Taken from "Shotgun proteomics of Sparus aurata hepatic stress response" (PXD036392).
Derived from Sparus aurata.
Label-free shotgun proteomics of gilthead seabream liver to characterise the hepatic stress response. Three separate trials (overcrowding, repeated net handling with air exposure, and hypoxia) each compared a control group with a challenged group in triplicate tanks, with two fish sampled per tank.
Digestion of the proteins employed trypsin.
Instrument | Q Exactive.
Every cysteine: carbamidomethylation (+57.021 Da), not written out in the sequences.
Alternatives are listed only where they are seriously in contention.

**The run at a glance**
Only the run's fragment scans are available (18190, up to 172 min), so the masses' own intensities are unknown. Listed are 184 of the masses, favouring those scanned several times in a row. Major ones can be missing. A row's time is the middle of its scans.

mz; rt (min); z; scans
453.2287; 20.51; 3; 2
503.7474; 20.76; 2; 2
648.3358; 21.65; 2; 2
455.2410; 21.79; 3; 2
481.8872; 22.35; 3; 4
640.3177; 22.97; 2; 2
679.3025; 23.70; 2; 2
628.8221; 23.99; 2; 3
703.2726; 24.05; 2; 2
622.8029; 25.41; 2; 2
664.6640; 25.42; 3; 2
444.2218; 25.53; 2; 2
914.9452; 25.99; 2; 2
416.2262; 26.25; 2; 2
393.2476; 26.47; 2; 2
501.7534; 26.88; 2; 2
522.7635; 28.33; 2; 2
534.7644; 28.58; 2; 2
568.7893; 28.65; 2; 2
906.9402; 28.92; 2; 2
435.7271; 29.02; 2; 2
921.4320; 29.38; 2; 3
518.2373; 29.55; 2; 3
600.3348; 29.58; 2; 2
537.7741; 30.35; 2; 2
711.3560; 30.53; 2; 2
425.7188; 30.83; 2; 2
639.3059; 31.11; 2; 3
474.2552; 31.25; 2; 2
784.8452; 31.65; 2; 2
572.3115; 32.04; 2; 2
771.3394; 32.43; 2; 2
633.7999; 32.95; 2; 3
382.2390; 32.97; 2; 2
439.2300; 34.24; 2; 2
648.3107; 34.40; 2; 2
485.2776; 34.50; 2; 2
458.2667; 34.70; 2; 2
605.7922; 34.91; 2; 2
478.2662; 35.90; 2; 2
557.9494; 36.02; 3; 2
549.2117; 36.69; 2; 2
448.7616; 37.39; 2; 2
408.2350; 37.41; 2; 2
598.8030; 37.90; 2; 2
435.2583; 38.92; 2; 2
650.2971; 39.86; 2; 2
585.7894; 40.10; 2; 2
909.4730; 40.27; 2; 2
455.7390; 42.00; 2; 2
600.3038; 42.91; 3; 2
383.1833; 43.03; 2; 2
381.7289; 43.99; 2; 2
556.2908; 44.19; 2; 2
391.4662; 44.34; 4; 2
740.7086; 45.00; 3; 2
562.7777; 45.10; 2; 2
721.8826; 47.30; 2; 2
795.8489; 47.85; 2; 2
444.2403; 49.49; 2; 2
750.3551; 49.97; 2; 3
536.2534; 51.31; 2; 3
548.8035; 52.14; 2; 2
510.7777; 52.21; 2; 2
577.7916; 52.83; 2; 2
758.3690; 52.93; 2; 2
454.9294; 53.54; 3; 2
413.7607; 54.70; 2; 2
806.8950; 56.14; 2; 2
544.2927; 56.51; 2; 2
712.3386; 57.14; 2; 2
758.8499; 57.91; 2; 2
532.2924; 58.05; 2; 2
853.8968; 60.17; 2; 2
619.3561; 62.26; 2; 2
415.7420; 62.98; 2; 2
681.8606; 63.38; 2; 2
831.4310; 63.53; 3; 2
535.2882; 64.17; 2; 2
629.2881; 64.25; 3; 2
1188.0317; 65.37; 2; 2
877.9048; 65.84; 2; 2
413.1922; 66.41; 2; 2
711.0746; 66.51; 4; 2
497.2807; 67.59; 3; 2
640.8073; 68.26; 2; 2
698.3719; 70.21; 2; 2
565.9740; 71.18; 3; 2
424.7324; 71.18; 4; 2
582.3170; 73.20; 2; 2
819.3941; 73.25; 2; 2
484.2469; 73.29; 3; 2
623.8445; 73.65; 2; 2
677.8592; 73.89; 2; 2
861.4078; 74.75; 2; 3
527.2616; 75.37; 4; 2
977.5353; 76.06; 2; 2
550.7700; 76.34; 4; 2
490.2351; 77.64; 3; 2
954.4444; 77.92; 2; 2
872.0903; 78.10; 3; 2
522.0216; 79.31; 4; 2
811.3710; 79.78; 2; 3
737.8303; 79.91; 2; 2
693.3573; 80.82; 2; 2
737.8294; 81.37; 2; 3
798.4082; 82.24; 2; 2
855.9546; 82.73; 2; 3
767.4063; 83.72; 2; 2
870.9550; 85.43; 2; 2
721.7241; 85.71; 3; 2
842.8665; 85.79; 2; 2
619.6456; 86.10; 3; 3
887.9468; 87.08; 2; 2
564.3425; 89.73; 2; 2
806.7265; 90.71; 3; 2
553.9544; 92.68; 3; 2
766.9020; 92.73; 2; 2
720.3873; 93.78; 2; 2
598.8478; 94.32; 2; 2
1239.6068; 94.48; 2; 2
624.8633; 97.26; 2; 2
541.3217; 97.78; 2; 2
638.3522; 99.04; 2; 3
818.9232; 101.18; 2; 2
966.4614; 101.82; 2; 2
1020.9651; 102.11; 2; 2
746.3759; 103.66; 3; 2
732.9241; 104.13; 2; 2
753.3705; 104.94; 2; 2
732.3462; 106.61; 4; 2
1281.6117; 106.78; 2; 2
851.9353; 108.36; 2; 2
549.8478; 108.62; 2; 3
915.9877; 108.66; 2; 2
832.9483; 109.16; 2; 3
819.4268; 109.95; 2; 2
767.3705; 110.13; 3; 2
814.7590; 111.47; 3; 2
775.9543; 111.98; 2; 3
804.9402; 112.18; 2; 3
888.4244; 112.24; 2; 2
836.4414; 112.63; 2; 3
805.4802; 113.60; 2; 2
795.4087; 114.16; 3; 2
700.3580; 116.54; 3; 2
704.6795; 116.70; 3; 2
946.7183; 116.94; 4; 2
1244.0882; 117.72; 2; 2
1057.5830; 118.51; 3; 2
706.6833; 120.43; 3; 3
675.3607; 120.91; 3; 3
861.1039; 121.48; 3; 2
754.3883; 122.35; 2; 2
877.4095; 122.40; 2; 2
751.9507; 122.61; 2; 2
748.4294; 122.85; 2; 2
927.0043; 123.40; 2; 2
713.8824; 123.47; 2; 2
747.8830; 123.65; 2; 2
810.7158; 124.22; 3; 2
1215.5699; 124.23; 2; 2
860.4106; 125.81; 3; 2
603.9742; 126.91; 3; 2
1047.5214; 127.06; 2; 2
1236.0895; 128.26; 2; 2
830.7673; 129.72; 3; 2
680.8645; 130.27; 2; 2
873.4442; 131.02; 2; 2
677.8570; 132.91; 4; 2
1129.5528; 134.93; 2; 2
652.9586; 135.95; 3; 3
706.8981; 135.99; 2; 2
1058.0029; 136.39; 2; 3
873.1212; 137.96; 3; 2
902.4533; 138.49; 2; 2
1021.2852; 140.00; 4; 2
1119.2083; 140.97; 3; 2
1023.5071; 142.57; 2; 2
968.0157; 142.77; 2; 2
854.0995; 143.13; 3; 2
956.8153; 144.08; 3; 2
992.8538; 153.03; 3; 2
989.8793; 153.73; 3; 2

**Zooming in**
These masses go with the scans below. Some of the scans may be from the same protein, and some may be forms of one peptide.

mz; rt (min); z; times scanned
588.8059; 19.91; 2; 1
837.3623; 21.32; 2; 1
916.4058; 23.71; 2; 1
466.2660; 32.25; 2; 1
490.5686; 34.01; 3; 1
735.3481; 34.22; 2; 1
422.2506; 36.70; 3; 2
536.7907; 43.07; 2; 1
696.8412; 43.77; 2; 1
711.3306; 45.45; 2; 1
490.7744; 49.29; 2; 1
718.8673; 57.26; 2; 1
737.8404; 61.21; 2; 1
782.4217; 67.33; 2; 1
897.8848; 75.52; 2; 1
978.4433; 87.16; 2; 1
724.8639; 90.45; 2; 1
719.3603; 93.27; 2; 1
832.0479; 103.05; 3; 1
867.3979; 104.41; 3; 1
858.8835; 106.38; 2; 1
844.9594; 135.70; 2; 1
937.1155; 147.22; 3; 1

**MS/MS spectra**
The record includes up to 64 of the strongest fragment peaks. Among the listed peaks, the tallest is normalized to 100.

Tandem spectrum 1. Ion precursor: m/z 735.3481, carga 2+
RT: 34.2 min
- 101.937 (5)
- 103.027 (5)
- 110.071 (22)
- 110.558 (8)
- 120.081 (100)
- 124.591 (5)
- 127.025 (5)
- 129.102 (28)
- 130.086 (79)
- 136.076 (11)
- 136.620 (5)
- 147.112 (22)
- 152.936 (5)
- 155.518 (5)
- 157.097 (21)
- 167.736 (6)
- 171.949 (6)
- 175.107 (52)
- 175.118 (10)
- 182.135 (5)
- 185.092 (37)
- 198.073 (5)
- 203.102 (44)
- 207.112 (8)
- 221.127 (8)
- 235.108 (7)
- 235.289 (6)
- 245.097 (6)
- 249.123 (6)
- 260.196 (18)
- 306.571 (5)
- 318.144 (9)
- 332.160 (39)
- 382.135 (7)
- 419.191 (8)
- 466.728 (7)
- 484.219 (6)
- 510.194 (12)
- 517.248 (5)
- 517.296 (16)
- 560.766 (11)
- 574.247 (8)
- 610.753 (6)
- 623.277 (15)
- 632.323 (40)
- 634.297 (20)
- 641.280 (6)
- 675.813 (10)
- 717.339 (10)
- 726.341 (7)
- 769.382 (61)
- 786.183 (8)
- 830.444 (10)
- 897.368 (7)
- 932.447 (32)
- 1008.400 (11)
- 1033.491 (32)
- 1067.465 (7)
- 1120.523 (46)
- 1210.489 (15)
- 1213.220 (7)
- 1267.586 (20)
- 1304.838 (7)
Potential peptides:
- TTFSTYHDEQLK - very strong, 99%
Matched peaks: 120.081: immonium F, 130.086: y1-NH3, 769.382: y6, 175.107: a2, 1120.523: y9, 203.102: b2, 632.323: y5, 332.160: b3-H2O, 185.092: b2-H2O, 1033.491: y8, 932.447: y7, 129.102: y1-H2O, 147.112: y1, 110.071: immonium H, 1267.586: y10, 634.297: y10²⁺, 260.196: y2, 517.296: y4, 1210.489: b10, 510.194: int. HDEQ, 136.076: immonium Y, 560.766: y9²⁺, 675.813: y11-H2O²⁺, 221.127: int. TF-CO, 207.112: int. FS-CO, 419.191: b4-H2O, 466.728: y7²⁺, 382.135: int. HDE, 235.108: int. FS, 726.341: prec-H2O²⁺, 249.123: int. TF, 517.248: y8²⁺

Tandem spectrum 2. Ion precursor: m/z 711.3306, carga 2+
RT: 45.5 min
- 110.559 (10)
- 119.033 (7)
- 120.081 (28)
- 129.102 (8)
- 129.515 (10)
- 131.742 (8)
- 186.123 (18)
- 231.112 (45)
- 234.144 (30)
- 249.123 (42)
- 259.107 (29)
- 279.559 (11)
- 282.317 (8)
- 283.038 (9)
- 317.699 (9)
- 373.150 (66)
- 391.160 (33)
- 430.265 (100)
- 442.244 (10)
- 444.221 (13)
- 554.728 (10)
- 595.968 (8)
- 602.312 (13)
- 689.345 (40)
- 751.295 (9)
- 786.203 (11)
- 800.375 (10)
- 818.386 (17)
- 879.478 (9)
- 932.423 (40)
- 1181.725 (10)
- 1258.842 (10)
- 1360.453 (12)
Potential peptides:
- EFNVNESGDPVSK - very strong, 99%
Matched peaks: 430.265: y4, 373.150: b3-H2O, 249.123: a2, 689.345: y7, 932.423: y9, 391.160: b3, 234.144: y2, 259.107: b2-H2O, 120.081: immonium F, 818.386: y8, 602.312: y6, 800.375: y8-H2O, 129.102: y1-H2O

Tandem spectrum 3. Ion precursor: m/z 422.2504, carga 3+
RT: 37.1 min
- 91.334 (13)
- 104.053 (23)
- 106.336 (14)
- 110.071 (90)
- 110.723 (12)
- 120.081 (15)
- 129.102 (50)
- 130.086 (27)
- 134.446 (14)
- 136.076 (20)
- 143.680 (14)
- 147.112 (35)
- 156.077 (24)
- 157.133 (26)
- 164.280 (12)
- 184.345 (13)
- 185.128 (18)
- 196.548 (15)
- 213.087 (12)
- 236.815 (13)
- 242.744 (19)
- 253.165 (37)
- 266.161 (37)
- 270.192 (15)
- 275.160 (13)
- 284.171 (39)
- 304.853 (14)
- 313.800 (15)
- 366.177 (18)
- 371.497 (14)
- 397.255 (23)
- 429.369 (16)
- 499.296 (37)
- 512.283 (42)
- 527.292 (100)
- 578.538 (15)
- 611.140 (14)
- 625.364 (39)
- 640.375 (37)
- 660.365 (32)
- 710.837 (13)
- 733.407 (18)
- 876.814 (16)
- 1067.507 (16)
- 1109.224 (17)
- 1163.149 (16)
Potential peptides:
- IRQELLDIHK - very strong, 99%
Matched peaks: 527.292: b4, 110.071: immonium H, 129.102: y1-H2O, 512.283: y4, 625.364: y5, 284.171: y2, 253.165: b2-NH3, 640.375: b5, 499.296: a4, 266.161: y2-H2O, 147.112: y1, 130.086: y1-NH3, 397.255: y3, 366.177: int. DIH, 270.192: b2

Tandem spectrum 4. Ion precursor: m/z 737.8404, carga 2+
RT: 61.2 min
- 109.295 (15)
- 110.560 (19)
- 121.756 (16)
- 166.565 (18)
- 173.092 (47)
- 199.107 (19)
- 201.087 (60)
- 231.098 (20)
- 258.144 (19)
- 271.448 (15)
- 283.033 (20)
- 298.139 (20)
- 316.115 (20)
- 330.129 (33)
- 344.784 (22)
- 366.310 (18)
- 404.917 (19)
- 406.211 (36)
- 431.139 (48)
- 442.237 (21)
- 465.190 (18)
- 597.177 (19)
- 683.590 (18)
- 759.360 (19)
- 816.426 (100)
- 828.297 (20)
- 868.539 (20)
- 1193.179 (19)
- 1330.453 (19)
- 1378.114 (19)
Potential peptides:
- AEDDVEPEAIMQK - strong, 90%
Matched peaks: 816.426: y7, 201.087: b2, 431.139: b4, 173.092: a2, 406.211: y3, 330.129: int. DDV, 298.139: int. PEA, 316.115: b3, 258.144: y2-NH3

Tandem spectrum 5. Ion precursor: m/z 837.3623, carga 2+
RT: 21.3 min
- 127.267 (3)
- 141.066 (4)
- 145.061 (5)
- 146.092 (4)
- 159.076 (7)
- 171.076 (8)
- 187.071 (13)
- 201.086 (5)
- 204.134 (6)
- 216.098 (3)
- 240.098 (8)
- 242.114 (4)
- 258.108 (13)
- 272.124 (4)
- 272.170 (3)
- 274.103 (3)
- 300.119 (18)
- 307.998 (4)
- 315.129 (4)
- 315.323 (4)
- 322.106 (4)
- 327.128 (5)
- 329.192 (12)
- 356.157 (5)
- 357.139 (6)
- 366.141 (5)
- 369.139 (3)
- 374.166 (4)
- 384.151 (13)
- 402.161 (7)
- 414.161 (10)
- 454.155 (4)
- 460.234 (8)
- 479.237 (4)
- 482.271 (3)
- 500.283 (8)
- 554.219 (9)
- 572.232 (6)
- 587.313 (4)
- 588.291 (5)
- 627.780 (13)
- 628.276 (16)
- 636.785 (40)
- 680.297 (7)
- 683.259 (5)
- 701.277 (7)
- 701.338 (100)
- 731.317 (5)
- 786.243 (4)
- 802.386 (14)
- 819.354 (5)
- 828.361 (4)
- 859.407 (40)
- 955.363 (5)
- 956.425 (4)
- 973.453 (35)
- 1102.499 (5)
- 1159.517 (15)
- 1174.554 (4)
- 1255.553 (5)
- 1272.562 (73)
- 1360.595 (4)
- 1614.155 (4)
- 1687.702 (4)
Potential peptides:
- GEAGSP(ox)GENGTP(ox)GAMGPR - strong, 90%
Matched peaks: 701.338: y7, 1272.562: y13, 636.785: y13²⁺, 859.407: y9, 973.453: y10, 300.119: int. P(ox)GE, 628.276: y13-NH3²⁺, 1159.517: y12, 802.386: y8, 187.071: b2, 384.151: b5-H2O, 258.108: b3, 627.780: y13-H2O²⁺, 329.192: y3, 414.161: int. P(ox)GEN, 554.219: b7-H2O, 460.234: y4, 171.076: int. P(ox)G, 240.098: b3-H2O, 159.076: a2, 701.277: b8, 402.161: b5, 680.297: y14²⁺, 572.232: b7, 1102.499: y11, 145.061: int. GS, 588.291: y6, 201.086: int. EA, 683.259: b8-H2O, 956.425: y10-NH3, 828.361: prec-H2O²⁺, 374.166: a5, 272.124: int. GTP(ox), 315.129: b4, 242.114: int. P(ox)GA, 216.098: int. AGS, 272.170: y2

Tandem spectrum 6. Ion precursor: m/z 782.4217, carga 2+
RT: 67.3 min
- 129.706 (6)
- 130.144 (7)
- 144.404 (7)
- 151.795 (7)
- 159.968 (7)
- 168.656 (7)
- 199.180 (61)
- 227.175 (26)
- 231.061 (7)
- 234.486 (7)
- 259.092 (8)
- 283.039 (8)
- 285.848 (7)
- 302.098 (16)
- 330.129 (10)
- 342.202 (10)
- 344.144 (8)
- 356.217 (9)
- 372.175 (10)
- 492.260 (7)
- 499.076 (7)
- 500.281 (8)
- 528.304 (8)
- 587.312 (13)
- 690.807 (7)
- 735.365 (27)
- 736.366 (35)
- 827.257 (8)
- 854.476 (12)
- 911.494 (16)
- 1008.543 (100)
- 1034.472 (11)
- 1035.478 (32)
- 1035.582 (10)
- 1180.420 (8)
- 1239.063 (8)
Potential peptides:
- IIEEAPGPGISPEVR - very strong, 99%
Matched peaks: 1008.543: y10, 199.180: a2, 227.175: b2, 911.494: y9, 587.312: y5, 854.476: y8, 330.129: int. EEA, 372.175: int. IEE, 356.217: b3, 259.092: int. EE, 500.281: y4

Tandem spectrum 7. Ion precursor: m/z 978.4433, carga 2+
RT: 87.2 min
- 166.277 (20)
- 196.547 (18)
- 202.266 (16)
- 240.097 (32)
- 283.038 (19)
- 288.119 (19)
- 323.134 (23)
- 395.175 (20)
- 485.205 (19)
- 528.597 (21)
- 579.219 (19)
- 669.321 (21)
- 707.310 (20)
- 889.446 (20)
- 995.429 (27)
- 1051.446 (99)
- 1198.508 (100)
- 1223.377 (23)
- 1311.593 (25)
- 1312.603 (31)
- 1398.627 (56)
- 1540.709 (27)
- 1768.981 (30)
Potential peptides:
- SAEQAASLFGASEMESQGR - strong, 90%
Matched peaks: 1198.508: y11, 1051.446: y10, 1398.627: y13, 1312.603: y12 M+1, 1540.709: y15, 1311.593: y12, 707.310: y6, 288.119: b3

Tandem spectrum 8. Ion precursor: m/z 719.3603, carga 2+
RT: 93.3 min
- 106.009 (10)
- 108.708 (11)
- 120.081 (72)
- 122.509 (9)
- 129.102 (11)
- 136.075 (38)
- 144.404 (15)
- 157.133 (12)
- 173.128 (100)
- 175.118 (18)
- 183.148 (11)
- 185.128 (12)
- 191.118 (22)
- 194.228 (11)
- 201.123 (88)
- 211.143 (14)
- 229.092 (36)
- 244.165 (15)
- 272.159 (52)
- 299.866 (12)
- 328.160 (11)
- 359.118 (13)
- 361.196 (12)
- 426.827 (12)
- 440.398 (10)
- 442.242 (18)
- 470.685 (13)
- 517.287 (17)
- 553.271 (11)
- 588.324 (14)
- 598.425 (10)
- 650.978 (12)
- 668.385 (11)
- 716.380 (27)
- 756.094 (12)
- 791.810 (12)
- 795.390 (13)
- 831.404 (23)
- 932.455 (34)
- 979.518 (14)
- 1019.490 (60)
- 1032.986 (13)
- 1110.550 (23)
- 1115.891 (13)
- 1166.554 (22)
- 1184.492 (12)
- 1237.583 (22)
Potential peptides:
- SLAFSTDQAGVWR - very strong, 99%
Matched peaks: 173.128: a2, 201.123: b2, 120.081: immonium F, 1019.490: y9, 272.159: b3, 932.455: y8, 716.380: y6, 831.404: y7, 1166.554: y10, 1237.583: y11, 175.118: y1, 517.287: y4, 244.165: a3, 588.324: y5, 361.196: y2, 185.128: int. LA, 157.133: int. LA-CO

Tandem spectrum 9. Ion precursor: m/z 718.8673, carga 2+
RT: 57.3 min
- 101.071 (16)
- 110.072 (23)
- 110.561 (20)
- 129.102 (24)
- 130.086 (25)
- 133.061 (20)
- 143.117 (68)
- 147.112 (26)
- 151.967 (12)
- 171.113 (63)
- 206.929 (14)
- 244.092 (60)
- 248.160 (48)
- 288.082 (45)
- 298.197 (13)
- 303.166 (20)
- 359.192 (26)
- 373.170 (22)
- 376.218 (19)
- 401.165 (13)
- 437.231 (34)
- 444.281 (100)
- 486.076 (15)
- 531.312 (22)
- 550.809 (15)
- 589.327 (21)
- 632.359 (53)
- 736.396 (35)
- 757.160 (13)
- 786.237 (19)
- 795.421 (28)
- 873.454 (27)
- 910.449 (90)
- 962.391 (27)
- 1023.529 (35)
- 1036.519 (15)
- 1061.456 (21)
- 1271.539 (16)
Potential peptides:
- AVDQIDYTSPVTK - very strong, 99%
Matched peaks: 444.281: y4, 910.449: y8, 143.117: a2, 171.113: b2, 244.092: int. DQ, 632.359: y6, 248.160: y2, 1023.529: y9, 795.421: y7, 147.112: y1, 130.086: y1-NH3, 129.102: y1-H2O, 531.312: y5, 101.071: immonium Q

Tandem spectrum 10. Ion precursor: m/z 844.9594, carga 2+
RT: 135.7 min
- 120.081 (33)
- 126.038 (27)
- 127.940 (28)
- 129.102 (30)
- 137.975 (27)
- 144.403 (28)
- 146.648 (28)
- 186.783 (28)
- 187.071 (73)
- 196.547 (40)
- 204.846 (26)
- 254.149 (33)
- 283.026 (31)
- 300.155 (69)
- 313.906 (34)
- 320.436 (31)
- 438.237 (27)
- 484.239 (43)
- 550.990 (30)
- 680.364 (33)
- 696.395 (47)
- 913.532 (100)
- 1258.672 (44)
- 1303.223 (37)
Potential peptides:
- EGIIDFTPGSELLVAK - weak, 60%
Matched peaks: 913.532: y9, 187.071: b2, 300.155: b3, 1258.672: y12-H2O, 484.239: int. PGSEL, 120.081: immonium F, 129.102: y1-H2O

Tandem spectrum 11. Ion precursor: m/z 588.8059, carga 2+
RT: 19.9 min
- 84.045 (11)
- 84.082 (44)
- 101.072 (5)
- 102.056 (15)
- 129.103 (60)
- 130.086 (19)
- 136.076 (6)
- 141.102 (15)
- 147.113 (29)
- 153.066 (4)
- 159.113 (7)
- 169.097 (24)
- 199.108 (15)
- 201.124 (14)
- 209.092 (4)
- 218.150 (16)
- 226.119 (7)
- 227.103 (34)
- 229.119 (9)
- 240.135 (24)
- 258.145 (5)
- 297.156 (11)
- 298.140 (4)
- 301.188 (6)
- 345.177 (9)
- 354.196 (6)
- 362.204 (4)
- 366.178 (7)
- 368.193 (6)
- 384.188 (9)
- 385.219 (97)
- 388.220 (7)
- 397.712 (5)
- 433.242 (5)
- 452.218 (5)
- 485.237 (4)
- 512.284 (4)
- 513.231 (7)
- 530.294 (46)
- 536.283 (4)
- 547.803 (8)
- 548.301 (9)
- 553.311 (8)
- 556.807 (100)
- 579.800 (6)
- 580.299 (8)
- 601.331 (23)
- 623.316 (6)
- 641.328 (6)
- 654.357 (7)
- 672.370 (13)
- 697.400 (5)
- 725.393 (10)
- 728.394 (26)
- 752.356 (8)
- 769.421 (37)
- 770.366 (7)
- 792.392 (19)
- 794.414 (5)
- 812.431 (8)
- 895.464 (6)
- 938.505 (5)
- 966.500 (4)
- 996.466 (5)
Potential peptides:
- RLDPATASM(ox)AK - very strong, 99%
Matched peaks: 556.807: prec-CH4SO²⁺, 385.219: b3, 129.103: y1-H2O, 84.082: immonium K-NH3, 147.113: y1, 728.394: y8-CH4SO, 792.392: y8, 130.086: y1-NH3, 218.150: y2, 201.124: y2-NH3, 725.393: b7, 812.431: b8, 580.299: prec-NH3²⁺, 553.311: b5, 388.220: y4-CH4SO, 654.357: b6, 368.193: b3-NH3, 895.464: b9-CH4SO, 579.800: prec-H2O²⁺, 301.188: y3-CH4SO, 354.196: b7-H2O²⁺, 452.218: y4, 794.414: b8-H2O, 697.400: a7, 397.712: b8-H2O²⁺, 536.283: b5-NH3, 966.500: b10-CH4SO
Another precursor seems to contribute: EKPAGSAEPEPAAPAQSK (3+, m/z 588.96): 258.145: b2, 362.204: y3, 433.242: y4, 530.294: y5, 601.331: y6, 641.328: b7, 672.370: y7, 769.421: y8, 770.366: b8, 996.466: b10

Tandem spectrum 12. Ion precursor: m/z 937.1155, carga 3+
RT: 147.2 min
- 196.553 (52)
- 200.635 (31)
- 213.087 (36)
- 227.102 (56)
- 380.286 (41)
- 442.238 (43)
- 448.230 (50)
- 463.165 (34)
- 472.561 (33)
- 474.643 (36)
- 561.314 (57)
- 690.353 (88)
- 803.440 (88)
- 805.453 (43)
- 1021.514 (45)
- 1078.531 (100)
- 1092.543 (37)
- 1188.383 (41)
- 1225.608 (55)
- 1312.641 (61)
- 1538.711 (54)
Potential peptides:
- SGDLLASGTISGPDPESFGSMLELSWR - strong, 90%
Matched peaks: 1078.531: y9, 690.353: y5, 803.440: y6, 1312.641: y11, 561.314: y4, 227.102: int. PE, 1225.608: y10, 1538.711: y13, 448.230: y3, 1021.514: y8, 213.087: int. PD

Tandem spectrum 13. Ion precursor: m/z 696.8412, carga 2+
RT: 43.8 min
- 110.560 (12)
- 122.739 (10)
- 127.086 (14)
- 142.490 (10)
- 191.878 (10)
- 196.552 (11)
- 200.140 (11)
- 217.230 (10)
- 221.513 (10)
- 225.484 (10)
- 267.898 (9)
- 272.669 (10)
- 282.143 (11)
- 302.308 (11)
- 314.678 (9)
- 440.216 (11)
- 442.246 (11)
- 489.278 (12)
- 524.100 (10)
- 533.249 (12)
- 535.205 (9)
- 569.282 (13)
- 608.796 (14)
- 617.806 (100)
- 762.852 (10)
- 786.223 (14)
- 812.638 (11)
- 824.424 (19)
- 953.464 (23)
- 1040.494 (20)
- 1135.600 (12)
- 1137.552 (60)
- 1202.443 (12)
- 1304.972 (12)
Potential peptides:
- TGPPSETYASLNR - very strong, 99%
Matched peaks: 617.806: y11²⁺, 1137.552: y10, 953.464: y8, 1040.494: y9, 824.424: y7, 608.796: y11-H2O²⁺, 569.282: y10²⁺, 489.278: y4, 440.216: b5, 282.143: int. PPS

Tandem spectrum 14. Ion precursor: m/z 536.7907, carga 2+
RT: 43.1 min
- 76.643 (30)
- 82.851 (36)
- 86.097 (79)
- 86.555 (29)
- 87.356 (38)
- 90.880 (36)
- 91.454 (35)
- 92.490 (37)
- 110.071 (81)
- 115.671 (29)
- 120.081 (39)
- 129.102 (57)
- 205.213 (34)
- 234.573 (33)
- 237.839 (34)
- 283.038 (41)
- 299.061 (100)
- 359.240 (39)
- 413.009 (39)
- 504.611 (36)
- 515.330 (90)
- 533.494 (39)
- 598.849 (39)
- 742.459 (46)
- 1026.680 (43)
Potential peptides:
- GDSANIGVIAR - strong, 90%
Matched peaks: 515.330: y5, 86.097: immonium L/I, 742.459: y7, 359.240: y3

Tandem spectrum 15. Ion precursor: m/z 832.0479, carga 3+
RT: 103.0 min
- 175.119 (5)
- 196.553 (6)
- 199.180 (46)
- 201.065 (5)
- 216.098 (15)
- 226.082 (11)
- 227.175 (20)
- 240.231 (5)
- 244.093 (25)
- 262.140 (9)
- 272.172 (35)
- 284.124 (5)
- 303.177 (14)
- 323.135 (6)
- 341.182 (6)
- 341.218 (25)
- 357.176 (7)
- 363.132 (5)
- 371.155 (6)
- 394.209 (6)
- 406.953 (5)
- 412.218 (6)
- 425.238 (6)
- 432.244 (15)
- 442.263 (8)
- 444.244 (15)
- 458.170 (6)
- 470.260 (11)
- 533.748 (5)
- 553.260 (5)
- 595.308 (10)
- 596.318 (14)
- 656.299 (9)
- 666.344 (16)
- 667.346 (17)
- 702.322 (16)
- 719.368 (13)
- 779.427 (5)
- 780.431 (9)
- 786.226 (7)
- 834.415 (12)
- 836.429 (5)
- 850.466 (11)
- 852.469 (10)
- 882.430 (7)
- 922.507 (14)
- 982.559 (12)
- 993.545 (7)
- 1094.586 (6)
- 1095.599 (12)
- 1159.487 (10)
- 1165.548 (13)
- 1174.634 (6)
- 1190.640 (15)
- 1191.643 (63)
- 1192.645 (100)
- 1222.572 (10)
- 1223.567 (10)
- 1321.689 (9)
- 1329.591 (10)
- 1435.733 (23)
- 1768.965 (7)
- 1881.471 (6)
Potential peptides:
- GDREMIPMNDLGPDAYSTLDQR - strong, 90%
Matched peaks: 702.322: b6, 303.177: y2, 1165.548: y10, 719.368: y6, 1329.591: b12, 1159.487: b10, 1223.567: y11 M+1, 1222.572: y11, 656.299: b12-H2O²⁺, 882.430: y7, 175.119: y1

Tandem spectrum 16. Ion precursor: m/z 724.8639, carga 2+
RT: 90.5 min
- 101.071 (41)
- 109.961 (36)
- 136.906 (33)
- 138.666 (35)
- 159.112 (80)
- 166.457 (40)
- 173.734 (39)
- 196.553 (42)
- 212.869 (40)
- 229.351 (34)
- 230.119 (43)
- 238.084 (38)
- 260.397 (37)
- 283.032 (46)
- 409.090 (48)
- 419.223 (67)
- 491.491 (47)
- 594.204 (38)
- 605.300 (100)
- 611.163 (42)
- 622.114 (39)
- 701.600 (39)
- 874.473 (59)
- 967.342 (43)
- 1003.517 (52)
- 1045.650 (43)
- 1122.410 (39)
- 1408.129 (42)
Potential peptides:
- SVQMEGLVWGQSK - strong, 90%
Matched peaks: 605.300: y5, 159.112: a2, 419.223: y4, 874.473: y8, 1003.517: y9, 101.071: immonium Q

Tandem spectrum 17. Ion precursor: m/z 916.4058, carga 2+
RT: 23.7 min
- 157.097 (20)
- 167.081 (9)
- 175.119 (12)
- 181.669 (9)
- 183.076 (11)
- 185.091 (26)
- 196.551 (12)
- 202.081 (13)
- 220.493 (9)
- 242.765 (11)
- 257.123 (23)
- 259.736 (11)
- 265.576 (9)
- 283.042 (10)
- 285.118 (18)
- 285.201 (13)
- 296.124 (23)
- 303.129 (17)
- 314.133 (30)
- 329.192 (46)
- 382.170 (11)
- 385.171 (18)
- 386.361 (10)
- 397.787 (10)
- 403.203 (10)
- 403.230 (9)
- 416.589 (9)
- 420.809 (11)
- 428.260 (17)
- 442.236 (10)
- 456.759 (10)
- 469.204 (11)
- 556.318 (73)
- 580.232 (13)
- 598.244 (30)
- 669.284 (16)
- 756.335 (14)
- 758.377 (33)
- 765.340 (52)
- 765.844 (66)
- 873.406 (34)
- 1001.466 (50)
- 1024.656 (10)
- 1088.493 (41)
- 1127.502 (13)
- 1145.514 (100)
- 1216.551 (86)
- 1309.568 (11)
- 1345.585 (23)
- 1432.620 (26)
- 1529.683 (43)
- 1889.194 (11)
Potential peptides:
- SGGTPSEAGSQDSDGAVGPR - very strong, 99%
Matched peaks: 1145.514: y12, 1216.551: y13, 556.318: y6, 765.844: y16²⁺ M+1, 765.340: y16²⁺, 1001.466: y10, 329.192: y3, 1529.683: y16, 1088.493: y11, 873.406: y9, 758.377: y8, 598.244: b7-H2O, 314.133: int. PSE, 185.091: int. PS, 1432.620: y15, 1345.585: y14, 296.124: int. PSE-H2O, 157.097: int. VG, 285.118: b4-H2O, 385.171: int. PSEA, 428.260: y4, 303.129: b4, 669.284: b8-H2O, 756.335: y16-H2O²⁺, 1127.502: y12-H2O, 202.081: b3, 175.119: y1, 382.170: b5-H2O, 469.204: b6-H2O, 167.081: int. PS-H2O

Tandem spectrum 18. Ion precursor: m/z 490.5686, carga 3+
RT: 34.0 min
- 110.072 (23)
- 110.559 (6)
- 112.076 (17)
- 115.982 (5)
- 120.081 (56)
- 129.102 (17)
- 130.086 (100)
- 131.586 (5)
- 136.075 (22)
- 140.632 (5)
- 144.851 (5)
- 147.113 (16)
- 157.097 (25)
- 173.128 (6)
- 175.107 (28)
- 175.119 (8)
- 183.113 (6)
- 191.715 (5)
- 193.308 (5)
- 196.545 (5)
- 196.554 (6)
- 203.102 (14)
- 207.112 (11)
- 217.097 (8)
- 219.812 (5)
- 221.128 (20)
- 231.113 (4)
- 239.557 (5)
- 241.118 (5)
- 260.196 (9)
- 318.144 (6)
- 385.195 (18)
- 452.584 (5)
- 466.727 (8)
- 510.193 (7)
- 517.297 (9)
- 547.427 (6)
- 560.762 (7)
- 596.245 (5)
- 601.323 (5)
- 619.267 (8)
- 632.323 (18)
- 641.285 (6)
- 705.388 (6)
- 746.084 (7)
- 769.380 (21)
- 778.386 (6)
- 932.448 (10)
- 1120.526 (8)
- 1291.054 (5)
The same neutral mass as scan 1, at another charge and at about the same time. Recurring here: that scan's y2, y4, y5, y6, y7, y7²⁺, y9 and y9²⁺.
Potential peptides:
- TTFSTYHDEQLK - very strong, 99%
Matched peaks: 130.086: y1-NH3, 120.081: immonium F, 175.107: a2, 110.072: immonium H, 136.075: immonium Y, 769.380: y6, 632.323: y5, 385.195: y6²⁺, 129.102: y1-H2O, 147.113: y1, 203.102: b2, 932.448: y7, 517.297: y4, 260.196: y2, 1120.526: y9, 466.727: y7²⁺, 510.193: int. HDEQ, 560.762: y9²⁺

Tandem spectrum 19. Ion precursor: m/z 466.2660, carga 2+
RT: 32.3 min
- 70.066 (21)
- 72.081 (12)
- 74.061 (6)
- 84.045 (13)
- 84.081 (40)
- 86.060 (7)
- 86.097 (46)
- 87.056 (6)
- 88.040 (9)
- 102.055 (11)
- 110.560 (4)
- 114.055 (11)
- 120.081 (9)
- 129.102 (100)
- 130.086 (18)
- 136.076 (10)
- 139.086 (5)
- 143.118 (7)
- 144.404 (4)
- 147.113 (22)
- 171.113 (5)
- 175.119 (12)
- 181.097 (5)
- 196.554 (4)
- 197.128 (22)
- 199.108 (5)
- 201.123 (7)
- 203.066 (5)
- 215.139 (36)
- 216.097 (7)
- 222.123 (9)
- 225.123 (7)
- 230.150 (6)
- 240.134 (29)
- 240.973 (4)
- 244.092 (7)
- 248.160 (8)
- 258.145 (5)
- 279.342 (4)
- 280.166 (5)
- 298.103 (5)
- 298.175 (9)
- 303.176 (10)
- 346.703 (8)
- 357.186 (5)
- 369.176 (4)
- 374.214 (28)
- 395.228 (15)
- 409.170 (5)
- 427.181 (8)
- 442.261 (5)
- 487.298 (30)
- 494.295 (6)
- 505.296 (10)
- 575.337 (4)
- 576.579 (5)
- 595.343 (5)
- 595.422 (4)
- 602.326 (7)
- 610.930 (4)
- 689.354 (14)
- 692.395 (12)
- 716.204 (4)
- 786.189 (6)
Potential peptides:
- (pyro)-QKPTVFTK - very strong, 99%
Matched peaks: 129.102: y1-H2O, 84.081: immonium K-NH3, 240.134: b2, 147.113: y1, 70.066: immonium P, 130.086: y1-NH3, 395.228: y3, 84.045: a1, 72.081: immonium V, 692.395: y6, 222.123: b2-H2O, 298.175: y5²⁺, 120.081: immonium F, 346.703: y6²⁺, 248.160: y2, 74.061: immonium T, 230.150: y2-H2O, 494.295: y4, 595.343: y5

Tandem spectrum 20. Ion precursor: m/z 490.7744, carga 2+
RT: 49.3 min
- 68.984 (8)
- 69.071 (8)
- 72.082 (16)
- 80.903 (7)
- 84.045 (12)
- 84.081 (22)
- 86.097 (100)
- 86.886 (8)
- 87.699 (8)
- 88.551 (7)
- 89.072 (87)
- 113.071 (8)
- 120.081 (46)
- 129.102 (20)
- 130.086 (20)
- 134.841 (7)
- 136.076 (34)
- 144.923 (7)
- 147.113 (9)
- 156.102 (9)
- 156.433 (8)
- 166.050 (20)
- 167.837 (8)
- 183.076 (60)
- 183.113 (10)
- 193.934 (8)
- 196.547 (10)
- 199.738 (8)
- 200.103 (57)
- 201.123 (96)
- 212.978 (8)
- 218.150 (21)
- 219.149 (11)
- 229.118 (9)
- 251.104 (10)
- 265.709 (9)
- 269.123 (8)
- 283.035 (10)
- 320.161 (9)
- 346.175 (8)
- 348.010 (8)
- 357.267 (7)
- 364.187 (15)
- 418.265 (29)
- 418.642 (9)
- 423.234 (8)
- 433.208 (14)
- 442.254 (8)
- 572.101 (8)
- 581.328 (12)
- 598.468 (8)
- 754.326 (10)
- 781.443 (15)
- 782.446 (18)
Potential peptides:
- AQSLYSLAK - very strong, 99%
Matched peaks: 86.097: immonium L/I, 201.123: y2-NH3, 183.076: b2-NH3, 200.103: b2, 136.076: immonium Y, 418.265: y4, 84.081: immonium K-NH3, 218.150: y2, 129.102: y1-H2O, 130.086: y1-NH3, 781.443: y7, 364.187: int. SLY, 581.328: y5, 84.045: immonium Q-NH3, 251.104: int. YS, 147.113: y1, 269.123: b3-H2O, 346.175: int. SLY-H2O

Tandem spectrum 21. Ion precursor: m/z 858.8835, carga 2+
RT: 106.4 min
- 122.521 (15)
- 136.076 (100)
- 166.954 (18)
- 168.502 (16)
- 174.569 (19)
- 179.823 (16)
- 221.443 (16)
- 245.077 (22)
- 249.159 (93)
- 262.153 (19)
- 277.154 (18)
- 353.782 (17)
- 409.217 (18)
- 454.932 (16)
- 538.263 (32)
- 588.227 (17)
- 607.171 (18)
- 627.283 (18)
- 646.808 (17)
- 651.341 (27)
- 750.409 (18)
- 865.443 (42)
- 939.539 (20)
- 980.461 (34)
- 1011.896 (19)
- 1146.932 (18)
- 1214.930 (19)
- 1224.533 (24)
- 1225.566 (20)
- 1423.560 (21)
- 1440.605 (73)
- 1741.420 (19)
Potential peptides:
- IYSEDEEDVLDSFR - strong, 90%
Matched peaks: 136.076: immonium Y, 249.159: a2, 1440.605: y12, 980.461: y8, 1224.533: y10, 245.077: int. ED, 409.217: y3, 277.154: b2

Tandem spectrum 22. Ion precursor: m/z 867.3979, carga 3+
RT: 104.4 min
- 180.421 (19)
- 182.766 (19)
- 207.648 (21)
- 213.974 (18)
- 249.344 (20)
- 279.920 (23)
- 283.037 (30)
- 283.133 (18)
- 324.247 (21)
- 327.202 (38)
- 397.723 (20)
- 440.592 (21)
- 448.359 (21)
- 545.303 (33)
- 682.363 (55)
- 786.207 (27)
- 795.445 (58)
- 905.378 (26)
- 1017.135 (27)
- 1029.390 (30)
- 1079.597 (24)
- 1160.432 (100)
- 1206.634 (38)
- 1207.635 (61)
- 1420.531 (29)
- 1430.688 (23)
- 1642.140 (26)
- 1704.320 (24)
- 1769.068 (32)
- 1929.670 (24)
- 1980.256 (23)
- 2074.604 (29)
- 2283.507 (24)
Potential peptides:
- (pyro)-QPSMTDRDDMPYTNAVIHEIQR - strong, 90%
Matched peaks: 1160.432: b10, 795.445: y6, 682.363: y5, 545.303: y4, 1029.390: b9, 1079.597: y9

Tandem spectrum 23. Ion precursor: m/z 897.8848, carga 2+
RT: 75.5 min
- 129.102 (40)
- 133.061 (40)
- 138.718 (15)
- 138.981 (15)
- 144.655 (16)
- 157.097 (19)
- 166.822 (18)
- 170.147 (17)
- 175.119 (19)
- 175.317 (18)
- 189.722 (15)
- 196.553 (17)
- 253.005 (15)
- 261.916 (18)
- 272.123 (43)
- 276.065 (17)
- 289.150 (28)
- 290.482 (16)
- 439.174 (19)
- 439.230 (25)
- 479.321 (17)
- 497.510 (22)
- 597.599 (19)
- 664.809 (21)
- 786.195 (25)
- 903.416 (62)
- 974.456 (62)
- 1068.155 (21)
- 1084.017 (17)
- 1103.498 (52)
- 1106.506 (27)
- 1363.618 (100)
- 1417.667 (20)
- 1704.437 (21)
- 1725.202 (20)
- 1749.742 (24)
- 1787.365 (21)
Potential peptides:
- GVDCPYEASYVDTYR - very strong, 99%
Matched peaks: 1363.618: y11, 903.416: y7, 974.456: y8, 1103.498: y9, 272.123: b3, 129.102: a2, 439.230: y3, 157.097: b2, 175.119: y1, 276.065: int. DC

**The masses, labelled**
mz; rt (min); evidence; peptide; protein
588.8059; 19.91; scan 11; RLDPATASM(ox)AK; ACADL
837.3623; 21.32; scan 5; GEAGSP(ox)GENGTP(ox)GAMGPR; col1a1a
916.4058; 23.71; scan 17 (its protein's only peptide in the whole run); SGGTPSEAGSQDSDGAVGPR; DYNC1I2 (rests on one peptide)
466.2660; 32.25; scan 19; (pyro)-QKPTVFTK; Elastase 2 like (A0A671X6W7)
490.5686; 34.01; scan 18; TTFSTYHDEQLK; PHYHD1
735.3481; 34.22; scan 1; TTFSTYHDEQLK; PHYHD1
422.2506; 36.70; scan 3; IRQELLDIHK; ALDH4A1
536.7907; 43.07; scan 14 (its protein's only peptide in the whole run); GDSANIGVIAR; lratb.1 (rests on one peptide)
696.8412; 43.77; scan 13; TGPPSETYASLNR; CTNND1
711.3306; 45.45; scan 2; EFNVNESGDPVSK; a variant or close relative of seta
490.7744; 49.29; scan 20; AQSLYSLAK; aldh16a1
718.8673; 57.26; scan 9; AVDQIDYTSPVTK; pyroxd2
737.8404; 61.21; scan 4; AEDDVEPEAIMQK; DBNL
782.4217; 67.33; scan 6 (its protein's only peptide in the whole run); IIEEAPGPGISPEVR; MCCC1 (rests on one peptide)
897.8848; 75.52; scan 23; GVDCPYEASYVDTYR; AOC3
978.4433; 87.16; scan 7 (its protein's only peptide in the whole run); SAEQAASLFGASEMESQGR; enpp1 (rests on one peptide)
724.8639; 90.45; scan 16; SVQMEGLVWGQSK; EEF1B2
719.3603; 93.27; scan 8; SLAFSTDQAGVWR; cyp1a1
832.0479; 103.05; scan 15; GDREMIPMNDLGPDAYSTLDQR; CTNND1
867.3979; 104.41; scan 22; (pyro)-QPSMTDRDDMPYTNAVIHEIQR; Cytochrome P450 2J6-like (A0A671W4Q3)
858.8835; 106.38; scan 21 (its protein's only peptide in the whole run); IYSEDEEDVLDSFR; Ig-like domain-containing protein (A0A671XIU5) (rests on one peptide)
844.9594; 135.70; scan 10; EGIIDFTPGSELLVAK (uncertain); MYO1C, if the peptide is right
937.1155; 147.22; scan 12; SGDLLASGTISGPDPESFGSMLELSWR; FAH

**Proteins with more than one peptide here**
- Scans 13 and 15: 2 peptides of Catenin delta 1 (CTNND1, A0A671YXH2). These scans cover residues 176-188 and 858-879 of its 917 residues.